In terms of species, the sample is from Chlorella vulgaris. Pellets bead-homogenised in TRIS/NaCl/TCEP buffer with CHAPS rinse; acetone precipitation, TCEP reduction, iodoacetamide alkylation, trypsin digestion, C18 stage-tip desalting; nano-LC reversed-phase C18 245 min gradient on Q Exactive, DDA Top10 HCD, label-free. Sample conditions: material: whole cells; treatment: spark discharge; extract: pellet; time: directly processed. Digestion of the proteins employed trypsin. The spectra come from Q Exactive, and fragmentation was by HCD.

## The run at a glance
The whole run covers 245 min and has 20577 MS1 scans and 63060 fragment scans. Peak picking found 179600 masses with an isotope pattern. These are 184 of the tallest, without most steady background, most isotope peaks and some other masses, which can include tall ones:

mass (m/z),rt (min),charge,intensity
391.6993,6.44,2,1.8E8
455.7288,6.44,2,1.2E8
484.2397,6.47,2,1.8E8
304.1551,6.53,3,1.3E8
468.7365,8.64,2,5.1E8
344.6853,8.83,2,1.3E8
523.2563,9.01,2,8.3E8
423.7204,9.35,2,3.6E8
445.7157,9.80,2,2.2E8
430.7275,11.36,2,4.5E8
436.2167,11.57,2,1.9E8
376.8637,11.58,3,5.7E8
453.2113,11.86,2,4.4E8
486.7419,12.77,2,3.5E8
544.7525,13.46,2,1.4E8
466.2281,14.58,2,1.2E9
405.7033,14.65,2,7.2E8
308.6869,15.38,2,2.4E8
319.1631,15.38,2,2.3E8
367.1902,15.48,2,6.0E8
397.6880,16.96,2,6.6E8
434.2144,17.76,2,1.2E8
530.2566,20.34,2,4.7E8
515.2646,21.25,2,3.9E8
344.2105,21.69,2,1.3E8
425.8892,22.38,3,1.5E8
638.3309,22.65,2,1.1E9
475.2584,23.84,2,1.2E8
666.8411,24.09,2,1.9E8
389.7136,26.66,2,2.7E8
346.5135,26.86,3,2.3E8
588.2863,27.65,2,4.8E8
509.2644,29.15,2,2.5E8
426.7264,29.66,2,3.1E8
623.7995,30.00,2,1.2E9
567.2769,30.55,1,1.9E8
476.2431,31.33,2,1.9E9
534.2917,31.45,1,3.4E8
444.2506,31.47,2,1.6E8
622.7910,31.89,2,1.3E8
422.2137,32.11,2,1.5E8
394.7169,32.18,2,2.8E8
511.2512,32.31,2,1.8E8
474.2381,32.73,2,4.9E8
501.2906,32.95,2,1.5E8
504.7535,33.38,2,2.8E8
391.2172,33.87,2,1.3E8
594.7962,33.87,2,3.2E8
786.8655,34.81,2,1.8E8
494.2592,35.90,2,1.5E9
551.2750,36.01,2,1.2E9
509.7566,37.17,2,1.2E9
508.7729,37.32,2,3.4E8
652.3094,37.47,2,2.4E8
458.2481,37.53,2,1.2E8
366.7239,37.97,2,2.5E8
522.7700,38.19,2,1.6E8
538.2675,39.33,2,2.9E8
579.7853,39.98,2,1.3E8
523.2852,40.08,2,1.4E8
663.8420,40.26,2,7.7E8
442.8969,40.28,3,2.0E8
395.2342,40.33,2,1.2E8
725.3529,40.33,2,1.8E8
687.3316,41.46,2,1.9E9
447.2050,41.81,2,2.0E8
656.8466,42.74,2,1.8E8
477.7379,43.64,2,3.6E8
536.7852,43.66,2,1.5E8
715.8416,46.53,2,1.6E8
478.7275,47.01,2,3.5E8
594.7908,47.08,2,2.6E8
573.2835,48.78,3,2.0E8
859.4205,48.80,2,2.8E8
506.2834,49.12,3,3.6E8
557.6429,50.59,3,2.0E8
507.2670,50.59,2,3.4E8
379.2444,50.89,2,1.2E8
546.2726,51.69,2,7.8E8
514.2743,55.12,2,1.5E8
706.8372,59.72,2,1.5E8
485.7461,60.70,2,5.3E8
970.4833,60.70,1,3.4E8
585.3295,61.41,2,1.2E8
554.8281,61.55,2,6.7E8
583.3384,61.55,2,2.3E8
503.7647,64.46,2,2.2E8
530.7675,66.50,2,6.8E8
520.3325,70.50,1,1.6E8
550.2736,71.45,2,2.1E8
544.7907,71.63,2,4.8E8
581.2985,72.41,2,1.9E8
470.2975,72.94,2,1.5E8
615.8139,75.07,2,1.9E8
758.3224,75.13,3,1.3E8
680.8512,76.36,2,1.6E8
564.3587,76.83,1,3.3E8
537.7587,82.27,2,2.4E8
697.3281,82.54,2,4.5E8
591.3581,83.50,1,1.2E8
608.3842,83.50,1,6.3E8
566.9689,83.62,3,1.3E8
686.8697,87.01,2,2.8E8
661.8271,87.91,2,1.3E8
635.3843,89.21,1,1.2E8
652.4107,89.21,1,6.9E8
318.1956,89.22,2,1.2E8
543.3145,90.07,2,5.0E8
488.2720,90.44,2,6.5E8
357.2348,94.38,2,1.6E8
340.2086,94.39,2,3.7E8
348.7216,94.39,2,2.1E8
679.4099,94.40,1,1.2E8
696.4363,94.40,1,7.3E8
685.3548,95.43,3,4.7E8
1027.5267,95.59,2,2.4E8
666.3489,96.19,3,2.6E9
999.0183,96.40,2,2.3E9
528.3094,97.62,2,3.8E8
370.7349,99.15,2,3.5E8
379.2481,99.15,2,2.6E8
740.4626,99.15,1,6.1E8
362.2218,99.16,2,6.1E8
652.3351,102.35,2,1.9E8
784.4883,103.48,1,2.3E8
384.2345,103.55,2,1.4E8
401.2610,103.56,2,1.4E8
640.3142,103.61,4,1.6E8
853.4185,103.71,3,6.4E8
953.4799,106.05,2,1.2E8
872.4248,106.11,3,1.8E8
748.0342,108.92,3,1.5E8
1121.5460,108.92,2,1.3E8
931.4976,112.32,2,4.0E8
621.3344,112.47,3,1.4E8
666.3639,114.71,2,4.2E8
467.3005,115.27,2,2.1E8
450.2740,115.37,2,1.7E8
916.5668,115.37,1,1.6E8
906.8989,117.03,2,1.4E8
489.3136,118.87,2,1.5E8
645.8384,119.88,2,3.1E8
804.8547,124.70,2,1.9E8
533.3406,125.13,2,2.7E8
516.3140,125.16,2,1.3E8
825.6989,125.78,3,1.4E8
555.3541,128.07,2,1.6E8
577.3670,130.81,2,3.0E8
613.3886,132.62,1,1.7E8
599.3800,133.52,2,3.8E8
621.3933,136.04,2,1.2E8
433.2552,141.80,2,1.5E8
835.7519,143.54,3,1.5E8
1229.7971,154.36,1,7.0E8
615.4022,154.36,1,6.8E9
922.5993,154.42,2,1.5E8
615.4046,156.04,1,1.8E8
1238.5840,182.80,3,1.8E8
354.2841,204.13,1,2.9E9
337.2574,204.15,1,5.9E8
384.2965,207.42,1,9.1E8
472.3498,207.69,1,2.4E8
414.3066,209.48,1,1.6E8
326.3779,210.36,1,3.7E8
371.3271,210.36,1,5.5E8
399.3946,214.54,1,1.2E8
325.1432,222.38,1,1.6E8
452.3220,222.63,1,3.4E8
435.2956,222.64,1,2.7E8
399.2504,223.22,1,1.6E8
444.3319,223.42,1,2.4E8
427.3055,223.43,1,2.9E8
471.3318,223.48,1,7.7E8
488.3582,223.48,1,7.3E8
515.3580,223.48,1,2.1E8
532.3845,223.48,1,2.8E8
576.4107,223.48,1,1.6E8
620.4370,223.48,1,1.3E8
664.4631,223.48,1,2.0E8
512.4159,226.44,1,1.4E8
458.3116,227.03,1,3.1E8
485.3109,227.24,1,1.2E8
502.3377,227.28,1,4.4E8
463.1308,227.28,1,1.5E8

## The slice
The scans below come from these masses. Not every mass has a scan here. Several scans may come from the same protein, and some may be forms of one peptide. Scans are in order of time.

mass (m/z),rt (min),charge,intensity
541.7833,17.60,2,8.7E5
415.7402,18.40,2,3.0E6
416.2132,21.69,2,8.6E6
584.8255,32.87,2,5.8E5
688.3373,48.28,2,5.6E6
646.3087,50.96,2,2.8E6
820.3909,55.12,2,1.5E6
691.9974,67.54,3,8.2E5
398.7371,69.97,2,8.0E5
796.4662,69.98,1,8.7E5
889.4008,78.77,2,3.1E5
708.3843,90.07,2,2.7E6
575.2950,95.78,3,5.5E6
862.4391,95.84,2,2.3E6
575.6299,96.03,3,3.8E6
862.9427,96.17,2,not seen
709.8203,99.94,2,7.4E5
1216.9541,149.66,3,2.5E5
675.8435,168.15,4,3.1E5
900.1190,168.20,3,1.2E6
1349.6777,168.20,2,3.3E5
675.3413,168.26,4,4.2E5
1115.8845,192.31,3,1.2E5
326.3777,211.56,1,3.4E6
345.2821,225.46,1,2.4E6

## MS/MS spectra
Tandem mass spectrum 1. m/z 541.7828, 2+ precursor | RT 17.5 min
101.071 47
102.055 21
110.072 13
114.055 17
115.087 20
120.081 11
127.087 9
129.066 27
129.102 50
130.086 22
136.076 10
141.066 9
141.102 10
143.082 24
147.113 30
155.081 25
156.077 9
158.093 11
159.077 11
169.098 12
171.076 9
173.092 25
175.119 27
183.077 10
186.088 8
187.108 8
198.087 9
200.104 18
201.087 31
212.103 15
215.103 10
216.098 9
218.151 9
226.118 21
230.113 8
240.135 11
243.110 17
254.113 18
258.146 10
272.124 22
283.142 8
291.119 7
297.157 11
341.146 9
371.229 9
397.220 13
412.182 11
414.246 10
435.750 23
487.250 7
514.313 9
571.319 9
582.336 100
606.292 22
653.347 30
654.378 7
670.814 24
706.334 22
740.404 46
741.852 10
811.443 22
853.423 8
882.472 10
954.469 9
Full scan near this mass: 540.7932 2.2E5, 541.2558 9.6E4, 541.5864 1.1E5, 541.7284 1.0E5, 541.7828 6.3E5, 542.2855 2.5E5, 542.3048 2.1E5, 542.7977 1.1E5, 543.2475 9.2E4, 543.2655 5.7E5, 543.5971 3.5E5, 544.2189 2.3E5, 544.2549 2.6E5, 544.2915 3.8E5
Peptide call: EAAASAPAPAAR (prob. 95%)
Protein: Eukaryotic translation initiation factor 3 subunit A (D9Q98_000841, A0A9D4TYV1)
Labelled peaks: 175.119: y1, 414.246: y4, 582.336: y6, 740.404: y8, 811.443: y9, 882.472: y10, 201.087: b2, 272.124: b3, 158.093: y1-17, 397.220: y4-17, 183.077: b2-18, 254.113: b3-18, 412.182: b5-18, 102.055: a1, 173.092: a2, 212.103: AAS-18 internal, 230.113: AAS internal, 240.135: APA internal

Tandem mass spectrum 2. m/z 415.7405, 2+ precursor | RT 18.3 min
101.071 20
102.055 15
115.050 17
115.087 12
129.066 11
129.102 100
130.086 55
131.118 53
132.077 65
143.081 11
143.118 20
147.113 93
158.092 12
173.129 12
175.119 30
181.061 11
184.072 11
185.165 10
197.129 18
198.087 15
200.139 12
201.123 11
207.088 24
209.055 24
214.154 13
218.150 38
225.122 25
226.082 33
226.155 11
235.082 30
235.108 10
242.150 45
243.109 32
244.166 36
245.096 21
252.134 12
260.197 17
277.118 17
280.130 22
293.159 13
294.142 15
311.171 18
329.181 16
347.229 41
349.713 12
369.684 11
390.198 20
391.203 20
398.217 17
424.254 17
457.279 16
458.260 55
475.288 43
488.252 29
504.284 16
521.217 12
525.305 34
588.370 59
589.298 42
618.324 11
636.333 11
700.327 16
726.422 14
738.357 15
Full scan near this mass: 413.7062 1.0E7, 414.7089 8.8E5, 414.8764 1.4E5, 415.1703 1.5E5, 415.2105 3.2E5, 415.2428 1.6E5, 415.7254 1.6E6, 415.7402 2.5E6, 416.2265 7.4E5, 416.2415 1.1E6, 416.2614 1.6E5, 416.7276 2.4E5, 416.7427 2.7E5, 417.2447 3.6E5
Peptide call: NQIQSLK (prob. 99%)
Protein: Ribosomal protein eL8/eL30/eS12/Gadd45 domain-containing protein (D9Q98_000142, A0A9D4Z0V4)
Labelled peaks: 147.113: y1, 260.197: y2, 347.229: y3, 475.288: y4, 588.370: y5, 243.109: b2, 129.102: y1-18, 130.086: y1-17, 457.279: y4-18, 458.260: y4-17, 349.713: y6-18(2+), 226.082: b2-17, 311.171: IQS-18 internal, 329.181: IQS internal, 101.071: imm Q

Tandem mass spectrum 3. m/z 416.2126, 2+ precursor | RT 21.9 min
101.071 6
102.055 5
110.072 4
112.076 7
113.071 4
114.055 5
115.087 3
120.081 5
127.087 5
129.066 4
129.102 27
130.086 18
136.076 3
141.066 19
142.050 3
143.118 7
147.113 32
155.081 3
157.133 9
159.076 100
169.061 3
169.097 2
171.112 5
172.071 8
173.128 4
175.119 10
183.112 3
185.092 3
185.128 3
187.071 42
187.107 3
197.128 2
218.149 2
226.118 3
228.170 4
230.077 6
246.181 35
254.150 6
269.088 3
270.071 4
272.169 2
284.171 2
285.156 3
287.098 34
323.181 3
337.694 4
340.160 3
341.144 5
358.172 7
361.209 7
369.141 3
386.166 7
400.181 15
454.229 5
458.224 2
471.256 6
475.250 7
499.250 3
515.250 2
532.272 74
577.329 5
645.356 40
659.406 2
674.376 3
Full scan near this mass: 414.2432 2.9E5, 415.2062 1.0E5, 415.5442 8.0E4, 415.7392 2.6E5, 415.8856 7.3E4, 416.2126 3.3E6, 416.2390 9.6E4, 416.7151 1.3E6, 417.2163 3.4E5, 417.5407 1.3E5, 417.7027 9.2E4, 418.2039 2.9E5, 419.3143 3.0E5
Peptide call: DALGNDVK (prob. 99%)
Protein: plastoquinol--plastocyanin reductase (D9Q98_006949, A0A9D4TJB1)
Labelled peaks: 147.113: y1, 246.181: y2, 361.209: y3, 475.250: y4, 532.272: y5, 645.356: y6, 323.181: y6(2+), 187.071: b2, 129.102: y1-18, 130.086: y1-17, 228.170: y2-18, 458.224: y4-17, 515.250: y5-17, 169.061: b2-18, 159.076: a2, 143.118: LG-28 internal, 157.133: AL-28 internal, 171.112: LG internal, 172.071: GN internal, 185.128: AL internal, 230.077: ND internal, 285.156: LGN internal, 287.098: GND internal, 386.166: GNDV internal, 400.181: LGND internal

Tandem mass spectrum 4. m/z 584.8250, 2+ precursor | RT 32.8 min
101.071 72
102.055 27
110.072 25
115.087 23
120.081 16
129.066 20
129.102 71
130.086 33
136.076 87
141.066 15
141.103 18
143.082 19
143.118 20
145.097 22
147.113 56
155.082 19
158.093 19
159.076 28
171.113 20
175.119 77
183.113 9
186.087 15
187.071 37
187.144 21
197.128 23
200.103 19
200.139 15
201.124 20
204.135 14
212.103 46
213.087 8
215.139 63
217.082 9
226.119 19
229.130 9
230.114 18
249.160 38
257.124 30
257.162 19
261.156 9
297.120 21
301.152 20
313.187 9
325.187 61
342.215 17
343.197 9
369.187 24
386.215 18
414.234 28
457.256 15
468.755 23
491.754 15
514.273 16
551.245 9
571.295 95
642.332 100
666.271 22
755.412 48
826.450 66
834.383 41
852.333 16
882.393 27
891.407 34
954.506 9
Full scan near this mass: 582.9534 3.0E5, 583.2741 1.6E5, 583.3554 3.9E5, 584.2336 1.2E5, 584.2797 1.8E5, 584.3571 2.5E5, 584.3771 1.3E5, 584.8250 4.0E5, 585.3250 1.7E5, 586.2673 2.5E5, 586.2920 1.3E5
Peptide call: LTQALAGGAPNR (prob. 99%)
Protein: AP-2 complex subunit alpha (D9Q98_003853, A0A9D4YY27)
Labelled peaks: 175.119: y1, 386.215: y3, 457.256: y4, 514.273: y5, 571.295: y6, 642.332: y7, 755.412: y8, 826.450: y9, 954.506: y10, 215.139: b2, 343.197: b3, 414.234: b4, 158.093: y1-17, 369.187: y3-17, 197.128: b2-18, 325.187: b3-18, 187.144: a2, 186.087: AGG internal, 226.119: GAP internal, 257.124: AGGA internal, 301.152: TQA internal, 313.187: QAL internal, 101.071: imm Q

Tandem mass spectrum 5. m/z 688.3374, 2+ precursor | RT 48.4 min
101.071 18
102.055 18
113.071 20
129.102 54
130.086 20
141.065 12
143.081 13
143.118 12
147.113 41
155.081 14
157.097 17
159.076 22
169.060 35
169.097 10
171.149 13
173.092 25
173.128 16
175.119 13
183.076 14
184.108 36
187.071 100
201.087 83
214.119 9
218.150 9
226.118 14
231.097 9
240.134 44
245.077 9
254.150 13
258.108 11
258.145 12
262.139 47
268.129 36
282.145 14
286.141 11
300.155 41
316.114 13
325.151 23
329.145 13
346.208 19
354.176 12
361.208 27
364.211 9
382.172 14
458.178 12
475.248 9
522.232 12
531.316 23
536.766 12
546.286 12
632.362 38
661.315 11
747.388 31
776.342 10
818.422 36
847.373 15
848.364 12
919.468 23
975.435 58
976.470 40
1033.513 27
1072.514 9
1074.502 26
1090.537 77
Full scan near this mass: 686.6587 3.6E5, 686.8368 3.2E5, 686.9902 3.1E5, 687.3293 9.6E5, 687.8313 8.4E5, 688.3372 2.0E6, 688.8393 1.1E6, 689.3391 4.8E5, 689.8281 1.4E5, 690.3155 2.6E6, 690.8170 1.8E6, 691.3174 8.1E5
Peptide call: EGVGGGTADTGLVDK (prob. 99%)
Protein: Uncharacterized protein (D9Q98_001740, A0A9D4TWB2)
Labelled peaks: 147.113: y1, 262.139: y2, 361.208: y3, 531.316: y5, 632.362: y6, 747.388: y7, 818.422: y8, 919.468: y9, 1033.513: y11, 1090.537: y12, 187.071: b2, 286.141: b3, 129.102: y1-18, 130.086: y1-17, 536.766: y12-18(2+), 169.060: b2-18, 268.129: b3-18, 325.151: b4-18, 382.172: b5-18, 102.055: a1, 159.076: a2, 258.145: a3, 155.081: TA-18 internal, 157.097: GV internal, 173.092: TA internal, 214.119: GVG internal
Probable second peptide in the scan: EAVVGAADDAEGAAK (2+, m/z 687.33): 201.087: b2, 218.150: y2, 300.155: b3, 346.208: y4, 475.248: y5, 546.286: y6, 661.315: y7, 776.342: y8, 847.373: y9, 975.435: y11, 1074.502: y12

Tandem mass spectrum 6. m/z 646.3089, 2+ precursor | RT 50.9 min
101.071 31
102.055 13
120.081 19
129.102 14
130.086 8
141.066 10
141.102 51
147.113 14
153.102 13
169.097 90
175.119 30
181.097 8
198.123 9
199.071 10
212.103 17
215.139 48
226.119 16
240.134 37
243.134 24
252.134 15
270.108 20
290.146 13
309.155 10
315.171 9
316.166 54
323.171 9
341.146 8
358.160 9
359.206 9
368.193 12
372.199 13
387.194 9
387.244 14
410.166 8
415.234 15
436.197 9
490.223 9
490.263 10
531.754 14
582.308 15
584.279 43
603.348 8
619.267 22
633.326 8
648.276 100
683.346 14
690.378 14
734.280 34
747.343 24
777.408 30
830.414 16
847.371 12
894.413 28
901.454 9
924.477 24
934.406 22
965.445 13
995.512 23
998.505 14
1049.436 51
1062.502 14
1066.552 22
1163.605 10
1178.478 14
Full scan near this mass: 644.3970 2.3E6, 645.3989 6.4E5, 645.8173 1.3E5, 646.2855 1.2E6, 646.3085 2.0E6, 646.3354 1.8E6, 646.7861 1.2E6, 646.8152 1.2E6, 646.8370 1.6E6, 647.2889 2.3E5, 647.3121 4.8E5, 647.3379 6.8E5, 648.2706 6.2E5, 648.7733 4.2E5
Peptide call: ASAPAFVPDM[+15.9949]NR (prob. 99%)
Protein: plastoquinol--plastocyanin reductase (D9Q98_006949, A0A9D4TJB1)
Labelled peaks: 175.119: y1, 436.197: y3, 648.276: y5, 747.343: y6, 894.413: y7, 965.445: y8, 1062.502: y9, 531.754: y9(2+), 372.199: y3-64, 584.279: y5-64, 683.346: y6-64, 830.414: y7-64, 901.454: y8-64, 998.505: y9-64, 141.066: b2-18, 212.103: b3-18, 309.155: b4-18, 240.134: APA internal, 316.166: PAF internal, 415.234: PAFV internal, 120.081: imm F

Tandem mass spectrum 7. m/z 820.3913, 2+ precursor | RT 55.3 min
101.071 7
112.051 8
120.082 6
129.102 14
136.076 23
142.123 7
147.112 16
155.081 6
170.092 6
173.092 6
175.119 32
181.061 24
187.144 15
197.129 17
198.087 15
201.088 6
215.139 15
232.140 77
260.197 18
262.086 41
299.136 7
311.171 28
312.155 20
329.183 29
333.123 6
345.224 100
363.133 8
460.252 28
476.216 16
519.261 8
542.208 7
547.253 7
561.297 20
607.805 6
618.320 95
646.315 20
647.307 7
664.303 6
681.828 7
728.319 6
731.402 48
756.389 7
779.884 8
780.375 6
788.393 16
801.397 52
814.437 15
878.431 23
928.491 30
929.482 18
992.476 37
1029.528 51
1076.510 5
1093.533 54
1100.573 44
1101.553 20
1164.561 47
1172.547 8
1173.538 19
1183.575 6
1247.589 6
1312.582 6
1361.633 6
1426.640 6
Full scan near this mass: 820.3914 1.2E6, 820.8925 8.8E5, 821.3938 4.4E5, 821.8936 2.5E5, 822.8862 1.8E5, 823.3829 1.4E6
Peptide call: LTNM[+15.9949]ATNM[+15.9949]LGTDIGR (prob. 99%)
Protein: Uncharacterized protein (D9Q98_001740, A0A9D4TWB2)
Labelled peaks: 175.119: y1, 232.140: y2, 345.224: y3, 460.252: y4, 561.297: y5, 618.320: y6, 731.402: y7, 878.431: y8, 992.476: y9, 1093.533: y10, 1164.561: y11, 215.139: b2, 329.183: b3, 476.216: b4, 547.253: b5, 814.437: y8-64, 1029.528: y10-64, 1076.510: y10-17, 1100.573: y11-64, 647.307: y12-18(2+), 197.129: b2-18, 311.171: b3-18, 312.155: b3-17, 187.144: a2, 519.261: a5, 788.393: parent-64(2+), 155.081: AT-18 internal, 173.092: AT internal, 262.086: NM[+15.9949] internal, 333.123: NM[+15.9949]A internal, 363.133: TNM[+15.9949] internal

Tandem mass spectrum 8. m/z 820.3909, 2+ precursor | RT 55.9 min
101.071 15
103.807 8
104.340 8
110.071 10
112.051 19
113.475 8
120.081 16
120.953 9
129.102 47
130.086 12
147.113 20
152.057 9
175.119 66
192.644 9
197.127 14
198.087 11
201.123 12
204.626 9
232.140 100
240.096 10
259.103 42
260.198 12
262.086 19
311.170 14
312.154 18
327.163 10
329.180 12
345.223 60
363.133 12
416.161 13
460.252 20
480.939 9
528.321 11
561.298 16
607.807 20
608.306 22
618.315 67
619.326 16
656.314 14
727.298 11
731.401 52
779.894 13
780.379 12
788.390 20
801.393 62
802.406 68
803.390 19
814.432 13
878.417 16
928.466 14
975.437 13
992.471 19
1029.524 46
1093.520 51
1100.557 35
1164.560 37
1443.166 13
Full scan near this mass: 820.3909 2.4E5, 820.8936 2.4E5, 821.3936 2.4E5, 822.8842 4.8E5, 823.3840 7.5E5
Same precursor as scan 7. Recurring here: scan 7's y3, y4, y5, y6, y7, y9, y10 and y11.
Peptide call: LTNM[+15.9949]ATNM[+15.9949]LGTDIGR (prob. 99%)
Protein: Uncharacterized protein (D9Q98_001740, A0A9D4TWB2)
Labelled peaks: 175.119: y1, 232.140: y2, 345.223: y3, 460.252: y4, 561.298: y5, 618.315: y6, 731.401: y7, 992.471: y9, 1093.520: y10, 1164.560: y11, 656.314: y12(2+), 329.180: b3, 975.437: y9-17, 1029.524: y10-64, 197.127: b2-18, 311.170: b3-18, 312.154: b3-17, 788.390: parent-64(2+), 262.086: NM[+15.9949] internal, 363.133: TNM[+15.9949] internal

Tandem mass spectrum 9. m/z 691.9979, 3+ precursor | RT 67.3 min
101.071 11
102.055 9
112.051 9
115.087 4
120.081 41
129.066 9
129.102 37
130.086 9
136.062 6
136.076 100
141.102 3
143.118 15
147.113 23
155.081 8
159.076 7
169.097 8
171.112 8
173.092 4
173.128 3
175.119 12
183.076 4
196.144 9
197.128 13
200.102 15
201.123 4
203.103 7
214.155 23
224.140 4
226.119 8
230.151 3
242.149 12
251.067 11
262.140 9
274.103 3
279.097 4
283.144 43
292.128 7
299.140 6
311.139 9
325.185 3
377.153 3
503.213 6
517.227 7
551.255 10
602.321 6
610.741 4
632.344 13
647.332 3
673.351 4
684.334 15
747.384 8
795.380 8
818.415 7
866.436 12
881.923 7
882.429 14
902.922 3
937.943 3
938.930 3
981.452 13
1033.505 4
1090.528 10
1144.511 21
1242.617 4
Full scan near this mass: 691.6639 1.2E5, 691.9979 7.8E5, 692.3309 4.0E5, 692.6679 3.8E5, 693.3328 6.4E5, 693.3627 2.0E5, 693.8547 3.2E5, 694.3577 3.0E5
Peptide call: YFSGDKEGVGGGTADTGLVDK via the M+1 peak (prob. 90%)
Protein: Uncharacterized protein (D9Q98_001740, A0A9D4TWB2)
Labelled peaks: 147.113: y1, 262.140: y2, 747.384: y7, 818.415: y8, 1033.505: y11, 1090.528: y12, 881.923: y19(2+), 311.139: b2, 129.102: y1-18, 130.086: y1-17, 283.144: a2, 274.103: DTG internal, 292.128: FSG internal, 102.055: imm E, 120.081: imm F, 136.076: imm Y, 882.429: y19(2+) iso1

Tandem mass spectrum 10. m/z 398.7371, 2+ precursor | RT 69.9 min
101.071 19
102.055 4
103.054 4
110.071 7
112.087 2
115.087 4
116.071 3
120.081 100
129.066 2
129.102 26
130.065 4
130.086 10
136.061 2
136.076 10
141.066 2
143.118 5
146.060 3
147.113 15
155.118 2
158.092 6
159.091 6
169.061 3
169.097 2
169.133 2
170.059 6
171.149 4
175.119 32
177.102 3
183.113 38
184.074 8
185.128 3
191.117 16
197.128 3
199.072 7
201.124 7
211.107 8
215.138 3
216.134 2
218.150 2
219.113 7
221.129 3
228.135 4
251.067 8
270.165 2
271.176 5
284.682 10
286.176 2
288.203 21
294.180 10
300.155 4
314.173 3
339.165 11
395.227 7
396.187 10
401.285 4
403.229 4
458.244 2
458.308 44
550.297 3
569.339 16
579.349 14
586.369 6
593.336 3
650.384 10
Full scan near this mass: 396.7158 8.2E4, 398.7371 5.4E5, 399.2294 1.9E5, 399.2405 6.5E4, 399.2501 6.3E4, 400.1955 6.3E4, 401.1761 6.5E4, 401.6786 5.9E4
Peptide call: [-17.0265]-QVQGLIR (prob. 99%)
Protein: PGR5 (D9Q98_004605, A0A9D4TQ01)
Labelled peaks: 175.119: y1, 288.203: y2, 401.285: y3, 458.308: y4, 586.369: y5, 211.107: b2, 339.165: b3, 396.187: b4, 158.092: y1-17, 271.176: y2-17, 569.339: y5-17, 183.113: a2, 101.071: imm Q, 112.087: imm R-17

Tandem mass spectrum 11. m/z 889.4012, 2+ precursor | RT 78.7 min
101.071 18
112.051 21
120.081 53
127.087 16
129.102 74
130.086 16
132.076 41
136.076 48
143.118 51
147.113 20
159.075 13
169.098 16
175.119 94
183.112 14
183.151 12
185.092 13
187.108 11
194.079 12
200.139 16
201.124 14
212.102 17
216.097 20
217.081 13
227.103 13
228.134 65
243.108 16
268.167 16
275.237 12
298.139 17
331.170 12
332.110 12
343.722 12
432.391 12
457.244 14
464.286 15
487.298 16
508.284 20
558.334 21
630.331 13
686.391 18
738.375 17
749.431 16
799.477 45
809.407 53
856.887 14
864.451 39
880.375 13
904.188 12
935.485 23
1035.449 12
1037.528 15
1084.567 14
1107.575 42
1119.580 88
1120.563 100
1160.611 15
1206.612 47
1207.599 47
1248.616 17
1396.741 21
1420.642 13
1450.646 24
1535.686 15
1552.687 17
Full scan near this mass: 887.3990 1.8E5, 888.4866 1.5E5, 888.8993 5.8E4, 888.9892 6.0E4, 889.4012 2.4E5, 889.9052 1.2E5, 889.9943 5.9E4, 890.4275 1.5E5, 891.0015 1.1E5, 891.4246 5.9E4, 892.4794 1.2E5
Peptide call: NQDDGPDTADYVNVVR (prob. 90%)
Protein: Purple acid phosphatase (D9Q98_004368, A0A9D4TPU5)
Labelled peaks: 175.119: y1, 487.298: y4, 749.431: y6, 864.451: y7, 935.485: y8, 1248.616: y11, 1535.686: y14, 243.108: b2, 101.071: imm Q, 136.076: imm Y

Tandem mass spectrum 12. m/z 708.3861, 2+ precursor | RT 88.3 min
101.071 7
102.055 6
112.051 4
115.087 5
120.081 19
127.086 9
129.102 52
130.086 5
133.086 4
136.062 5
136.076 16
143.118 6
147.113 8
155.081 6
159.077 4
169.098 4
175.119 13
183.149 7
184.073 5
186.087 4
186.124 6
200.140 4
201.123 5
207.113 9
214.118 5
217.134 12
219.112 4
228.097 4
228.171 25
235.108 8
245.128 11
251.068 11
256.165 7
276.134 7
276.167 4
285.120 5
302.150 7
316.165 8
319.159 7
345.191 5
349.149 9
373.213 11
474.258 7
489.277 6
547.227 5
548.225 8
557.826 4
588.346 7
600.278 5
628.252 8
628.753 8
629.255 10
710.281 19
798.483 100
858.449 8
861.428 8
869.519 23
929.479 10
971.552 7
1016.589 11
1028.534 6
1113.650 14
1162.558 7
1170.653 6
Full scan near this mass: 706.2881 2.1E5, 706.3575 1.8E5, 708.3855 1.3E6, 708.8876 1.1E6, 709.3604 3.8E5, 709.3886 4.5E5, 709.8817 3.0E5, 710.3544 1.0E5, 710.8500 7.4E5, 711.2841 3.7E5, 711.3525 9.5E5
Peptide call: GSTGPFAPIVNVTR (prob. 99%)
Protein: PGR5 (D9Q98_004605, A0A9D4TQ01)
Labelled peaks: 175.119: y1, 276.167: y2, 489.277: y4, 588.346: y5, 798.483: y7, 869.519: y8, 1016.589: y9, 1113.650: y10, 1170.653: y11, 228.097: b3-18, 285.120: b4-18, 600.278: b7-18, 302.150: GPF internal, 316.165: PFA internal, 120.081: imm F

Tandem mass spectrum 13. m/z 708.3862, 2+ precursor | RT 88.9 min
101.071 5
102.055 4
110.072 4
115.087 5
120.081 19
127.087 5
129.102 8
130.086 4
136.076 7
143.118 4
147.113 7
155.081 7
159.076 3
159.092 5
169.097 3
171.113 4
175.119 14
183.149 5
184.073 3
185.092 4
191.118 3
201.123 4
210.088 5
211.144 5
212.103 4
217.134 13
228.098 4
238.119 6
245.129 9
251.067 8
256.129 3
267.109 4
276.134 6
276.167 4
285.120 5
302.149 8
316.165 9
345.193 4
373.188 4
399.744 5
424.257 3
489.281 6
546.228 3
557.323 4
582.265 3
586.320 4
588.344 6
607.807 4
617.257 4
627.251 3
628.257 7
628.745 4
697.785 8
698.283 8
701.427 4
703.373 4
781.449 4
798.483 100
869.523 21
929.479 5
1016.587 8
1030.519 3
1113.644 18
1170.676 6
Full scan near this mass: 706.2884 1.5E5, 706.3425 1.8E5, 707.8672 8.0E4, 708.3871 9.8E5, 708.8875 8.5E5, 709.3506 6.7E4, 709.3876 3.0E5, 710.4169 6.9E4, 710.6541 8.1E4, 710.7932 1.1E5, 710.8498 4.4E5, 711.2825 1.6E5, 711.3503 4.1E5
The same precursor as scan 12. Shared peaks include scan 12's y2, y4, y5, y7, y8, y9, y10 and y11.
Peptide call: GSTGPFAPIVNVTR (prob. 99%)
Protein: PGR5 (D9Q98_004605, A0A9D4TQ01)
Labelled peaks: 175.119: y1, 276.167: y2, 489.281: y4, 588.344: y5, 701.427: y6, 798.483: y7, 399.744: y7(2+), 869.523: y8, 1016.587: y9, 1113.644: y10, 557.323: y10(2+), 1170.676: y11, 781.449: y7-17, 228.098: b3-18, 285.120: b4-18, 127.087: GP-28 internal, 155.081: GP internal, 159.076: TG internal, 169.097: AP internal, 183.149: PI-28 internal, 201.123: VT internal, 211.144: PI internal, 217.134: PF-28 internal, 238.119: TGP-18 internal, 245.129: PF internal, 256.129: TGP internal, 302.149: GPF internal, 316.165: PFA internal, 373.188: GPFA internal, 424.257: PIVN internal, 120.081: imm F

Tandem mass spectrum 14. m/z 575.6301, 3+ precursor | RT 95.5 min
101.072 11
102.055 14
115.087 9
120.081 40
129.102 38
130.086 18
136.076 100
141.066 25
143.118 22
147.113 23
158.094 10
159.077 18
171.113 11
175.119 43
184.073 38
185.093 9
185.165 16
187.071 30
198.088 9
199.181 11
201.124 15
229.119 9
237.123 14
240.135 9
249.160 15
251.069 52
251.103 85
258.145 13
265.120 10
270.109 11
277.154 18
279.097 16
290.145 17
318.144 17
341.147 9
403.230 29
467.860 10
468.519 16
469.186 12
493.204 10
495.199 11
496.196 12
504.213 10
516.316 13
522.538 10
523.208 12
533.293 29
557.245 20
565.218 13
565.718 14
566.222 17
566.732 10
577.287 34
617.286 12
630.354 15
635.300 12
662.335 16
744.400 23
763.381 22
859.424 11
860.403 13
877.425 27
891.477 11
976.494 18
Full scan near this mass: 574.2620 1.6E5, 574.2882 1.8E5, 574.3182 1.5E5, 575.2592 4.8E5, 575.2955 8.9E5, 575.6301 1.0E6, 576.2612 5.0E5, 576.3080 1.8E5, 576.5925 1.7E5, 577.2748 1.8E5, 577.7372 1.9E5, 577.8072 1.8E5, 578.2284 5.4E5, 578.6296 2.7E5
Peptide call: ADATYLIVNTEGSIEK via the M+1 peak (prob. 99%)
Protein: plastoquinol--plastocyanin reductase (D9Q98_006949, A0A9D4TJB1)
Labelled peaks: 147.113: y1, 533.293: y5, 662.335: y6, 763.381: y7, 877.425: y8, 976.494: y9, 187.071: b2, 635.300: b6, 129.102: y1-18, 130.086: y1-17, 258.145: y2-18, 860.403: y8-17, 341.147: b4-18, 504.213: b5-18, 617.286: b6-18, 159.077: a2, 102.055: imm E, 136.076: imm Y

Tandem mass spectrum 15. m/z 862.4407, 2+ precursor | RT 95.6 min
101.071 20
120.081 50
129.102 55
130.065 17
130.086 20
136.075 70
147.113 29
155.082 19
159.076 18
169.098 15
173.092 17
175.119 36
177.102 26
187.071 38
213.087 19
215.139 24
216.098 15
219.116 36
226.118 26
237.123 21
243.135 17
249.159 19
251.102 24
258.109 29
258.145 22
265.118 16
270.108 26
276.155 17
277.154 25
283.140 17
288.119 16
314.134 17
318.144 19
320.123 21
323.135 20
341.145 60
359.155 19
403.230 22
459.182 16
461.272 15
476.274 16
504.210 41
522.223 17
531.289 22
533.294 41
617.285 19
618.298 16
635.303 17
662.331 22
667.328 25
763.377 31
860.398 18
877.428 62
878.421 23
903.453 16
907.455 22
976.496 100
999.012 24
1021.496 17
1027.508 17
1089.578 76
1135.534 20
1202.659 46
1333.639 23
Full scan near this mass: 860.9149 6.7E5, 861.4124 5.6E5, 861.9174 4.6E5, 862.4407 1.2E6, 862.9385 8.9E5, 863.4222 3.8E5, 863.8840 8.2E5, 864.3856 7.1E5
Peptide call: ADATYLIVNTEGSIEK (prob. 99%)
Protein: plastoquinol--plastocyanin reductase (D9Q98_006949, A0A9D4TJB1)
Labelled peaks: 147.113: y1, 276.155: y2, 476.274: y4, 533.294: y5, 662.331: y6, 763.377: y7, 877.428: y8, 976.496: y9, 1089.578: y10, 1202.659: y11, 187.071: b2, 258.109: b3, 359.155: b4, 522.223: b5, 635.303: b6, 129.102: y1-18, 130.086: y1-17, 258.145: y2-18, 860.398: y8-17, 341.145: b4-18, 504.210: b5-18, 617.285: b6-18, 159.076: a2, 155.082: AT-18 internal, 173.092: AT internal, 215.139: IE-28 internal, 216.098: NT internal, 237.123: TY-28 internal, 243.135: IE internal, 249.159: YL-28 internal, 265.118: TY internal, 270.108: DAT-18 internal, 277.154: YL internal, 288.119: DAT internal, 136.075: imm Y

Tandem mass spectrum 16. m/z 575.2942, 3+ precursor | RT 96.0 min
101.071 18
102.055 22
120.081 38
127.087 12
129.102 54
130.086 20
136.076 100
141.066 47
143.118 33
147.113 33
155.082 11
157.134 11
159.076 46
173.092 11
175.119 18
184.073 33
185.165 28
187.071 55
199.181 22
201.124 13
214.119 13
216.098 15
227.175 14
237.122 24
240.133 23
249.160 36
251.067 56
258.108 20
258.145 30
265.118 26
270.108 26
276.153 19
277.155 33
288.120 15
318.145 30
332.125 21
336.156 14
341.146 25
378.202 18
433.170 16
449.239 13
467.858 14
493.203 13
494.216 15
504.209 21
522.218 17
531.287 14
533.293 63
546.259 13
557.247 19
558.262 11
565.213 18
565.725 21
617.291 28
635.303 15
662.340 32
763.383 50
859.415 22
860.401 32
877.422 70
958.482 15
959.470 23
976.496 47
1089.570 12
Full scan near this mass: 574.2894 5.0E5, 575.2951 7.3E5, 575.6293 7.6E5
Same neutral mass as scan 15, in a different charge state and at about the same time. Shared peaks include scan 15's y1, y2, y5, y6, y7, y8, y9 and y10.
Peptide call: ADATYLIVNTEGSIEK (prob. 99%)
Protein: plastoquinol--plastocyanin reductase (D9Q98_006949, A0A9D4TJB1)
Labelled peaks: 147.113: y1, 276.153: y2, 533.293: y5, 662.340: y6, 763.383: y7, 877.422: y8, 976.496: y9, 1089.570: y10, 187.071: b2, 258.108: b3, 522.218: b5, 635.303: b6, 129.102: y1-18, 130.086: y1-17, 258.145: y2-18, 859.415: y8-18, 860.401: y8-17, 958.482: y9-18, 959.470: y9-17, 341.146: b4-18, 504.209: b5-18, 617.291: b6-18, 159.076: a2, 155.082: AT-18 internal, 173.092: AT internal, 199.181: LI-28 internal, 201.124: SI internal, 214.119: VN internal, 216.098: NT internal, 227.175: LI internal, 237.122: TY-28 internal, 249.160: YL-28 internal, 265.118: TY internal, 270.108: DAT-18 internal, 277.155: YL internal, 288.120: DAT internal, 318.145: ATY-18 internal, 336.156: ATY internal, 378.202: TYL internal, 449.239: ATYL internal, 102.055: imm E, 136.076: imm Y

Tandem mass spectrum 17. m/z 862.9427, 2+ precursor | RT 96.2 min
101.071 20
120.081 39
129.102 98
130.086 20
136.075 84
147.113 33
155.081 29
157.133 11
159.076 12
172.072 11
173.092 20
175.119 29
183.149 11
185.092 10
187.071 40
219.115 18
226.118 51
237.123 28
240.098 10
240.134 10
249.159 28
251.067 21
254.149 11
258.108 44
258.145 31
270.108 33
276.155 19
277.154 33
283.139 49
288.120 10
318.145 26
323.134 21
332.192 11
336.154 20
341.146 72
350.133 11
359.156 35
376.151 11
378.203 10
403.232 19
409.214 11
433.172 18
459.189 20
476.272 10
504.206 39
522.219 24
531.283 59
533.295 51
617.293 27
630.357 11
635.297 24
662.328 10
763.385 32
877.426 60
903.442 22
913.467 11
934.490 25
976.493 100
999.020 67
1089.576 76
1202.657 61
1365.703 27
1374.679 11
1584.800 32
Peptide call: ADATYLIVNTEGSIEK via the M+1 peak (prob. 99%)
Protein: plastoquinol--plastocyanin reductase (D9Q98_006949, A0A9D4TJB1)
Labelled peaks: 147.113: y1, 276.155: y2, 476.272: y4, 533.295: y5, 662.328: y6, 763.385: y7, 877.426: y8, 976.493: y9, 1089.576: y10, 1202.657: y11, 187.071: b2, 258.108: b3, 359.156: b4, 522.219: b5, 635.297: b6, 129.102: y1-18, 130.086: y1-17, 258.145: y2-18, 240.098: b3-18, 341.146: b4-18, 504.206: b5-18, 617.293: b6-18, 159.076: a2, 155.081: AT-18 internal, 173.092: AT internal, 249.159: YL-28 internal, 270.108: DAT-18 internal, 277.154: YL internal, 288.120: DAT internal, 318.145: ATY-18 internal, 336.154: ATY internal, 378.203: TYL internal, 136.075: imm Y

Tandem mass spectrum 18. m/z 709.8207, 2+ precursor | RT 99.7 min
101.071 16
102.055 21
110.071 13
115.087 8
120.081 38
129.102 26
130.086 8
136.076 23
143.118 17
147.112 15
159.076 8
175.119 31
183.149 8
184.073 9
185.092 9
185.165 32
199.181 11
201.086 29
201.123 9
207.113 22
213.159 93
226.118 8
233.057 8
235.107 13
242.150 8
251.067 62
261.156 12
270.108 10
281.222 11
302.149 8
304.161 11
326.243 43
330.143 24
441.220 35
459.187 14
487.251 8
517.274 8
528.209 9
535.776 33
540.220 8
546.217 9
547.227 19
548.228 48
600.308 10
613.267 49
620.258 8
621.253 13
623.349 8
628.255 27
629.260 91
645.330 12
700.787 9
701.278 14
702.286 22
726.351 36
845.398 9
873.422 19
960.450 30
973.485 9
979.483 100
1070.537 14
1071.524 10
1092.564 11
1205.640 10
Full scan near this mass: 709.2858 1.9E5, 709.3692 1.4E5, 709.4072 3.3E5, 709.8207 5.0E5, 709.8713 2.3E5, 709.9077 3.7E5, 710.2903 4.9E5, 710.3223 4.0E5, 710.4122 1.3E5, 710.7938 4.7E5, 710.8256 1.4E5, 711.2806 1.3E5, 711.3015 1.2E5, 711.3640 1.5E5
Peptide call: [-17.0265]-QFAESFLGDHER (prob. 99%)
Protein: Uncharacterized protein (D9Q98_001740, A0A9D4TWB2)
Labelled peaks: 175.119: y1, 304.161: y2, 441.220: y3, 613.267: y5, 726.351: y6, 873.422: y7, 960.450: y8, 330.143: b3, 459.187: b4, 546.217: b5, 528.209: b5-18, 302.149: a3, 101.071: imm Q, 102.055: imm E, 110.071: imm H, 120.081: imm F

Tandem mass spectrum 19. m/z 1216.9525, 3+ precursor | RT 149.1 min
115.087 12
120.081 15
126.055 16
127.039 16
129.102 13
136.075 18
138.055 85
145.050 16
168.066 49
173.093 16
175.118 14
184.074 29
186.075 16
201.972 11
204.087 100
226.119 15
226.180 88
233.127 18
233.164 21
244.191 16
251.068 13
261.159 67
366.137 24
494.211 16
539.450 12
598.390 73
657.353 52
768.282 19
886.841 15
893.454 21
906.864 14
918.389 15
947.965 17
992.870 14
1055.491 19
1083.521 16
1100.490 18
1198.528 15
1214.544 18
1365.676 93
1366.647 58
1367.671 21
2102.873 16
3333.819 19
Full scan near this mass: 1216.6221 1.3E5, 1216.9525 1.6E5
Peptide call: unknown

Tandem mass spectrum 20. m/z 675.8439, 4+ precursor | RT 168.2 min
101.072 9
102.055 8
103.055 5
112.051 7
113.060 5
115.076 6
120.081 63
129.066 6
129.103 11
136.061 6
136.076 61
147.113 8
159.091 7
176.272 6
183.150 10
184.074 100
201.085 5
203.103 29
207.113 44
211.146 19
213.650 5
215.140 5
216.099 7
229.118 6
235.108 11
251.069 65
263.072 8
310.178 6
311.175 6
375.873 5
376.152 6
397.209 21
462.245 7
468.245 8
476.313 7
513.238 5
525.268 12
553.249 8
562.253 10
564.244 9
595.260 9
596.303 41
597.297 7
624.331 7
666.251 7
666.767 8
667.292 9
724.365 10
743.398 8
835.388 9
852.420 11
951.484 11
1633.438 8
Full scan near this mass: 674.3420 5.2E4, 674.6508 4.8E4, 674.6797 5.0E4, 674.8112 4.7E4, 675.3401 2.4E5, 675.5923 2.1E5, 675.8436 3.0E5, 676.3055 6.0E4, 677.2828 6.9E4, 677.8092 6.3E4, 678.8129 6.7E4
Peptide call: AYPLADAQLTNTIM[+15.9949]DIVQQATNYK via the M+2 peak (prob. 85%)
Protein: Ribosomal protein eL8/eL30/eS12/Gadd45 domain-containing protein (D9Q98_000142, A0A9D4Z0V4)
Labelled peaks: 147.113: y1, 310.178: y2, 525.268: y4, 596.303: y5, 724.365: y6, 852.420: y7, 951.484: y8, 235.108: b2, 129.103: y1-18, 835.388: y7-17, 207.113: a2, 376.152: IM[+15.9949]D internal, 397.209: PLAD internal, 468.245: PLADA internal, 101.072: imm Q, 136.076: imm Y

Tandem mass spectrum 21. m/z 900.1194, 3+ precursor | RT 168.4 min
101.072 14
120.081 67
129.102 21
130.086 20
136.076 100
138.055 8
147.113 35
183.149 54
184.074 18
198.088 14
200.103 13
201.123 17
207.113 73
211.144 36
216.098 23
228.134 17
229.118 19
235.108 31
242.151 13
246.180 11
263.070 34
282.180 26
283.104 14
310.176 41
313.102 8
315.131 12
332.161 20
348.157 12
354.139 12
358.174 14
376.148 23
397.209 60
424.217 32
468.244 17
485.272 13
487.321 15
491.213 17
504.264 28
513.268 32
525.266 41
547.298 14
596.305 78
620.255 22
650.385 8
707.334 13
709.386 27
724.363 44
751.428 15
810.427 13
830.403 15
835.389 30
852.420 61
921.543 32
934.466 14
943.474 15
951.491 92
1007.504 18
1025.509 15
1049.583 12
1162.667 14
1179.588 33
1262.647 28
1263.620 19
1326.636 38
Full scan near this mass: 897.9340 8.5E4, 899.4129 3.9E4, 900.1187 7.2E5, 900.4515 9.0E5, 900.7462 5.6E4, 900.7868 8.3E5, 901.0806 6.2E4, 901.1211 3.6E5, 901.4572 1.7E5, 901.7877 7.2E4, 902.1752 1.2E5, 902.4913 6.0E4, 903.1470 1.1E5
Peptide call: AYPLADAQLTNTIM[+15.9949]DIVQQATNYK (prob. 99%)
Protein: Ribosomal protein eL8/eL30/eS12/Gadd45 domain-containing protein (D9Q98_000142, A0A9D4Z0V4)
Labelled peaks: 147.113: y1, 310.176: y2, 424.217: y3, 525.266: y4, 596.305: y5, 724.363: y6, 852.420: y7, 951.491: y8, 1326.636: y11, 235.108: b2, 332.161: b3, 830.403: b8, 129.102: y1-18, 130.086: y1-17, 707.334: y6-17, 835.389: y7-17, 934.466: y8-17, 1025.509: y18-18(2+), 207.113: a2, 183.149: PL-28 internal, 198.088: TN-18 internal, 200.103: AQ internal, 201.123: DI-28 internal, 211.144: PL internal, 216.098: TN internal, 228.134: VQ internal, 229.118: DI internal, 242.151: QL internal, 263.070: M[+15.9949]D internal, 282.180: PLA internal, 315.131: DAQ internal, 397.209: PLAD internal, 468.244: PLADA internal, 101.072: imm Q, 136.076: imm Y

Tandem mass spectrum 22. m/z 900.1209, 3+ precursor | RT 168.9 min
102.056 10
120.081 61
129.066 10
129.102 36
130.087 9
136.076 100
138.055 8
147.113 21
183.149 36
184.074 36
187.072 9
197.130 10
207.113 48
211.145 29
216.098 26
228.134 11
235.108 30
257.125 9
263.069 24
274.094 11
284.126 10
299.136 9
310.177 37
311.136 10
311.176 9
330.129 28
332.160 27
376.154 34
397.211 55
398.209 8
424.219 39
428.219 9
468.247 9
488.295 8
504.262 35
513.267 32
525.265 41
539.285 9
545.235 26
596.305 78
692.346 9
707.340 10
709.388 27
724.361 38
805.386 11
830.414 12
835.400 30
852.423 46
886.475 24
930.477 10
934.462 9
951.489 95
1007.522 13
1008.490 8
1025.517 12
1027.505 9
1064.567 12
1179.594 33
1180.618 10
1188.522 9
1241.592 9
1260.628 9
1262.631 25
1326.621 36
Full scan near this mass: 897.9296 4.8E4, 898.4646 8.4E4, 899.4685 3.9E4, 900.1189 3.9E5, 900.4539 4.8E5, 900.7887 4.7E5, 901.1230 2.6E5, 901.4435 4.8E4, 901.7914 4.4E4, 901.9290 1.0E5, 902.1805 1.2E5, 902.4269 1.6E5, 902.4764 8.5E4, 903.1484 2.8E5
Same precursor as scan 21. Shared peaks include that scan's y2, y3, y4, y5, y6, y7, y8 and y11.
Peptide call: AYPLADAQLTNTIM[+15.9949]DIVQQATNYK (prob. 99%)
Protein: Ribosomal protein eL8/eL30/eS12/Gadd45 domain-containing protein (D9Q98_000142, A0A9D4Z0V4)
Labelled peaks: 147.113: y1, 310.177: y2, 424.219: y3, 525.265: y4, 596.305: y5, 724.361: y6, 852.423: y7, 951.489: y8, 1064.567: y9, 1179.594: y10, 1326.621: y11, 235.108: b2, 332.160: b3, 830.414: b8, 129.102: y1-18, 130.087: y1-17, 707.340: y6-17, 835.400: y7-17, 934.462: y8-17, 1262.631: y11-64, 1025.517: y18-18(2+), 1027.505: b10-17, 207.113: a2, 183.149: PL-28 internal, 187.072: AD internal, 211.145: PL internal, 216.098: TN internal, 228.134: VQ internal, 257.125: QQ internal, 263.069: M[+15.9949]D internal, 376.154: IM[+15.9949]D internal, 397.211: PLAD internal, 468.247: PLADA internal, 136.076: imm Y

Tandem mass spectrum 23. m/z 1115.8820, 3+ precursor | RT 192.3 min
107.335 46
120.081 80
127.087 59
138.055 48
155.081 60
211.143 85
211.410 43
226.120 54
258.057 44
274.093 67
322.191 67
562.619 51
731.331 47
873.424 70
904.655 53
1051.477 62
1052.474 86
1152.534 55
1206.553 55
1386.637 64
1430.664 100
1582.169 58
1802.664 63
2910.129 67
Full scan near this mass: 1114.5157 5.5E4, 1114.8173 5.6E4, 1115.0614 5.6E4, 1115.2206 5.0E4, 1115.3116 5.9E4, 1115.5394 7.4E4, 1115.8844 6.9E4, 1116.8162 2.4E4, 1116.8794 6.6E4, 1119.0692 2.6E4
Peptide call: GPAPLSLALAHC[+57.0215]DIVDDLVSFTPWTETDFR via the M+2 peak (prob. 60%)
Protein: plastoquinol--plastocyanin reductase (D9Q98_006949, A0A9D4TJB1), if the peptide is right
Labelled peaks: 322.191: y2, 1051.477: y8, 1152.534: y9, 1386.637: y11, 155.081: b2, 226.120: b3, 873.424: b17(2+), 127.087: a2, 120.081: imm F, 1052.474: y8 iso1

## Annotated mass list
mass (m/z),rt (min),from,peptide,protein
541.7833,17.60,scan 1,EAAASAPAPAAR,Eukaryotic translation initiation factor 3 subunit A (A0A9D4TYV1)
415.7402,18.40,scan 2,NQIQSLK,Ribosomal protein eL8/eL30/eS12/Gadd45 domain-containing protein (A0A9D4Z0V4)
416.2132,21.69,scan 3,DALGNDVK,plastoquinol--plastocyanin reductase (A0A9D4TJB1)
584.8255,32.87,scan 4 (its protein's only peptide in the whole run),LTQALAGGAPNR,AP-2 complex subunit alpha (A0A9D4YY27) (rests on one peptide)
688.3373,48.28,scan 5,EGVGGGTADTGLVDK,Uncharacterized protein (A0A9D4TWB2)
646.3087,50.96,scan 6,ASAPAFVPDM[+15.9949]NR,plastoquinol--plastocyanin reductase (A0A9D4TJB1)
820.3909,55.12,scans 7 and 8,LTNM[+15.9949]ATNM[+15.9949]LGTDIGR,Uncharacterized protein (A0A9D4TWB2)
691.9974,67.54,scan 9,YFSGDKEGVGGGTADTGLVDK via the M+1 peak,Uncharacterized protein (A0A9D4TWB2)
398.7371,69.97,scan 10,[-17.0265]-QVQGLIR,PGR5 (A0A9D4TQ01)
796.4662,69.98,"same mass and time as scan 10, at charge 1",[-17.0265]-QVQGLIR,PGR5 (A0A9D4TQ01)
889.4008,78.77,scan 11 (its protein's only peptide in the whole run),NQDDGPDTADYVNVVR,Purple acid phosphatase (A0A9D4TPU5) (rests on one peptide)
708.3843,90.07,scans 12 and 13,GSTGPFAPIVNVTR,PGR5 (A0A9D4TQ01)
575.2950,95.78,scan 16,ADATYLIVNTEGSIEK,plastoquinol--plastocyanin reductase (A0A9D4TJB1)
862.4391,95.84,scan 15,ADATYLIVNTEGSIEK,plastoquinol--plastocyanin reductase (A0A9D4TJB1)
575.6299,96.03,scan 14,ADATYLIVNTEGSIEK via the M+1 peak,plastoquinol--plastocyanin reductase (A0A9D4TJB1)
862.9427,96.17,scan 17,ADATYLIVNTEGSIEK via the M+1 peak,plastoquinol--plastocyanin reductase (A0A9D4TJB1)
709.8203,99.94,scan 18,[-17.0265]-QFAESFLGDHER,Uncharacterized protein (A0A9D4TWB2)
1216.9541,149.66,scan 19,unknown,-
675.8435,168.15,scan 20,AYPLADAQLTNTIM[+15.9949]DIVQQATNYK via the M+2 peak,Ribosomal protein eL8/eL30/eS12/Gadd45 domain-containing protein (A0A9D4Z0V4)
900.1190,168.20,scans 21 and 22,AYPLADAQLTNTIM[+15.9949]DIVQQATNYK,Ribosomal protein eL8/eL30/eS12/Gadd45 domain-containing protein (A0A9D4Z0V4)
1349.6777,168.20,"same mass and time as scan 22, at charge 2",AYPLADAQLTNTIM[+15.9949]DIVQQATNYK,Ribosomal protein eL8/eL30/eS12/Gadd45 domain-containing protein (A0A9D4Z0V4)
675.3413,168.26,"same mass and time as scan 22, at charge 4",AYPLADAQLTNTIM[+15.9949]DIVQQATNYK,Ribosomal protein eL8/eL30/eS12/Gadd45 domain-containing protein (A0A9D4Z0V4)
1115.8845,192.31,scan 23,GPAPLSLALAHC[+57.0215]DIVDDLVSFTPWTETDFR via the M+2 peak (uncertain),"plastoquinol--plastocyanin reductase (A0A9D4TJB1), if the peptide is right"
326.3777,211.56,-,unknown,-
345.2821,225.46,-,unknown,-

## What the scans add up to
- Scans 2, 20, 21 and 22: 2 peptides of Ribosomal protein eL8/eL30/eS12/Gadd45 domain-containing protein (D9Q98_000142, A0A9D4Z0V4). These scans cover residues 7-30 and 111-117 of its 125 residues.
- Scans 3, 6, 14, 15, 16 and 17: 3 peptides of plastoquinol--plastocyanin reductase (D9Q98_006949, A0A9D4TJB1). These scans cover residues 33-44, 87-94 and 115-130 of its 208 residues. Scan 23 may belong here too.
- Scans 5, 7, 8, 9 and 18: 4 peptides of Uncharacterized protein (D9Q98_001740, A0A9D4TWB2). These scans cover residues 6-17, 95-115 and 139-153 of its 166 residues.
- Scans 10, 12 and 13: 2 peptides of PGR5 (D9Q98_004605, A0A9D4TQ01). These scans cover residues 66-79 and 115-121 of its 134 residues.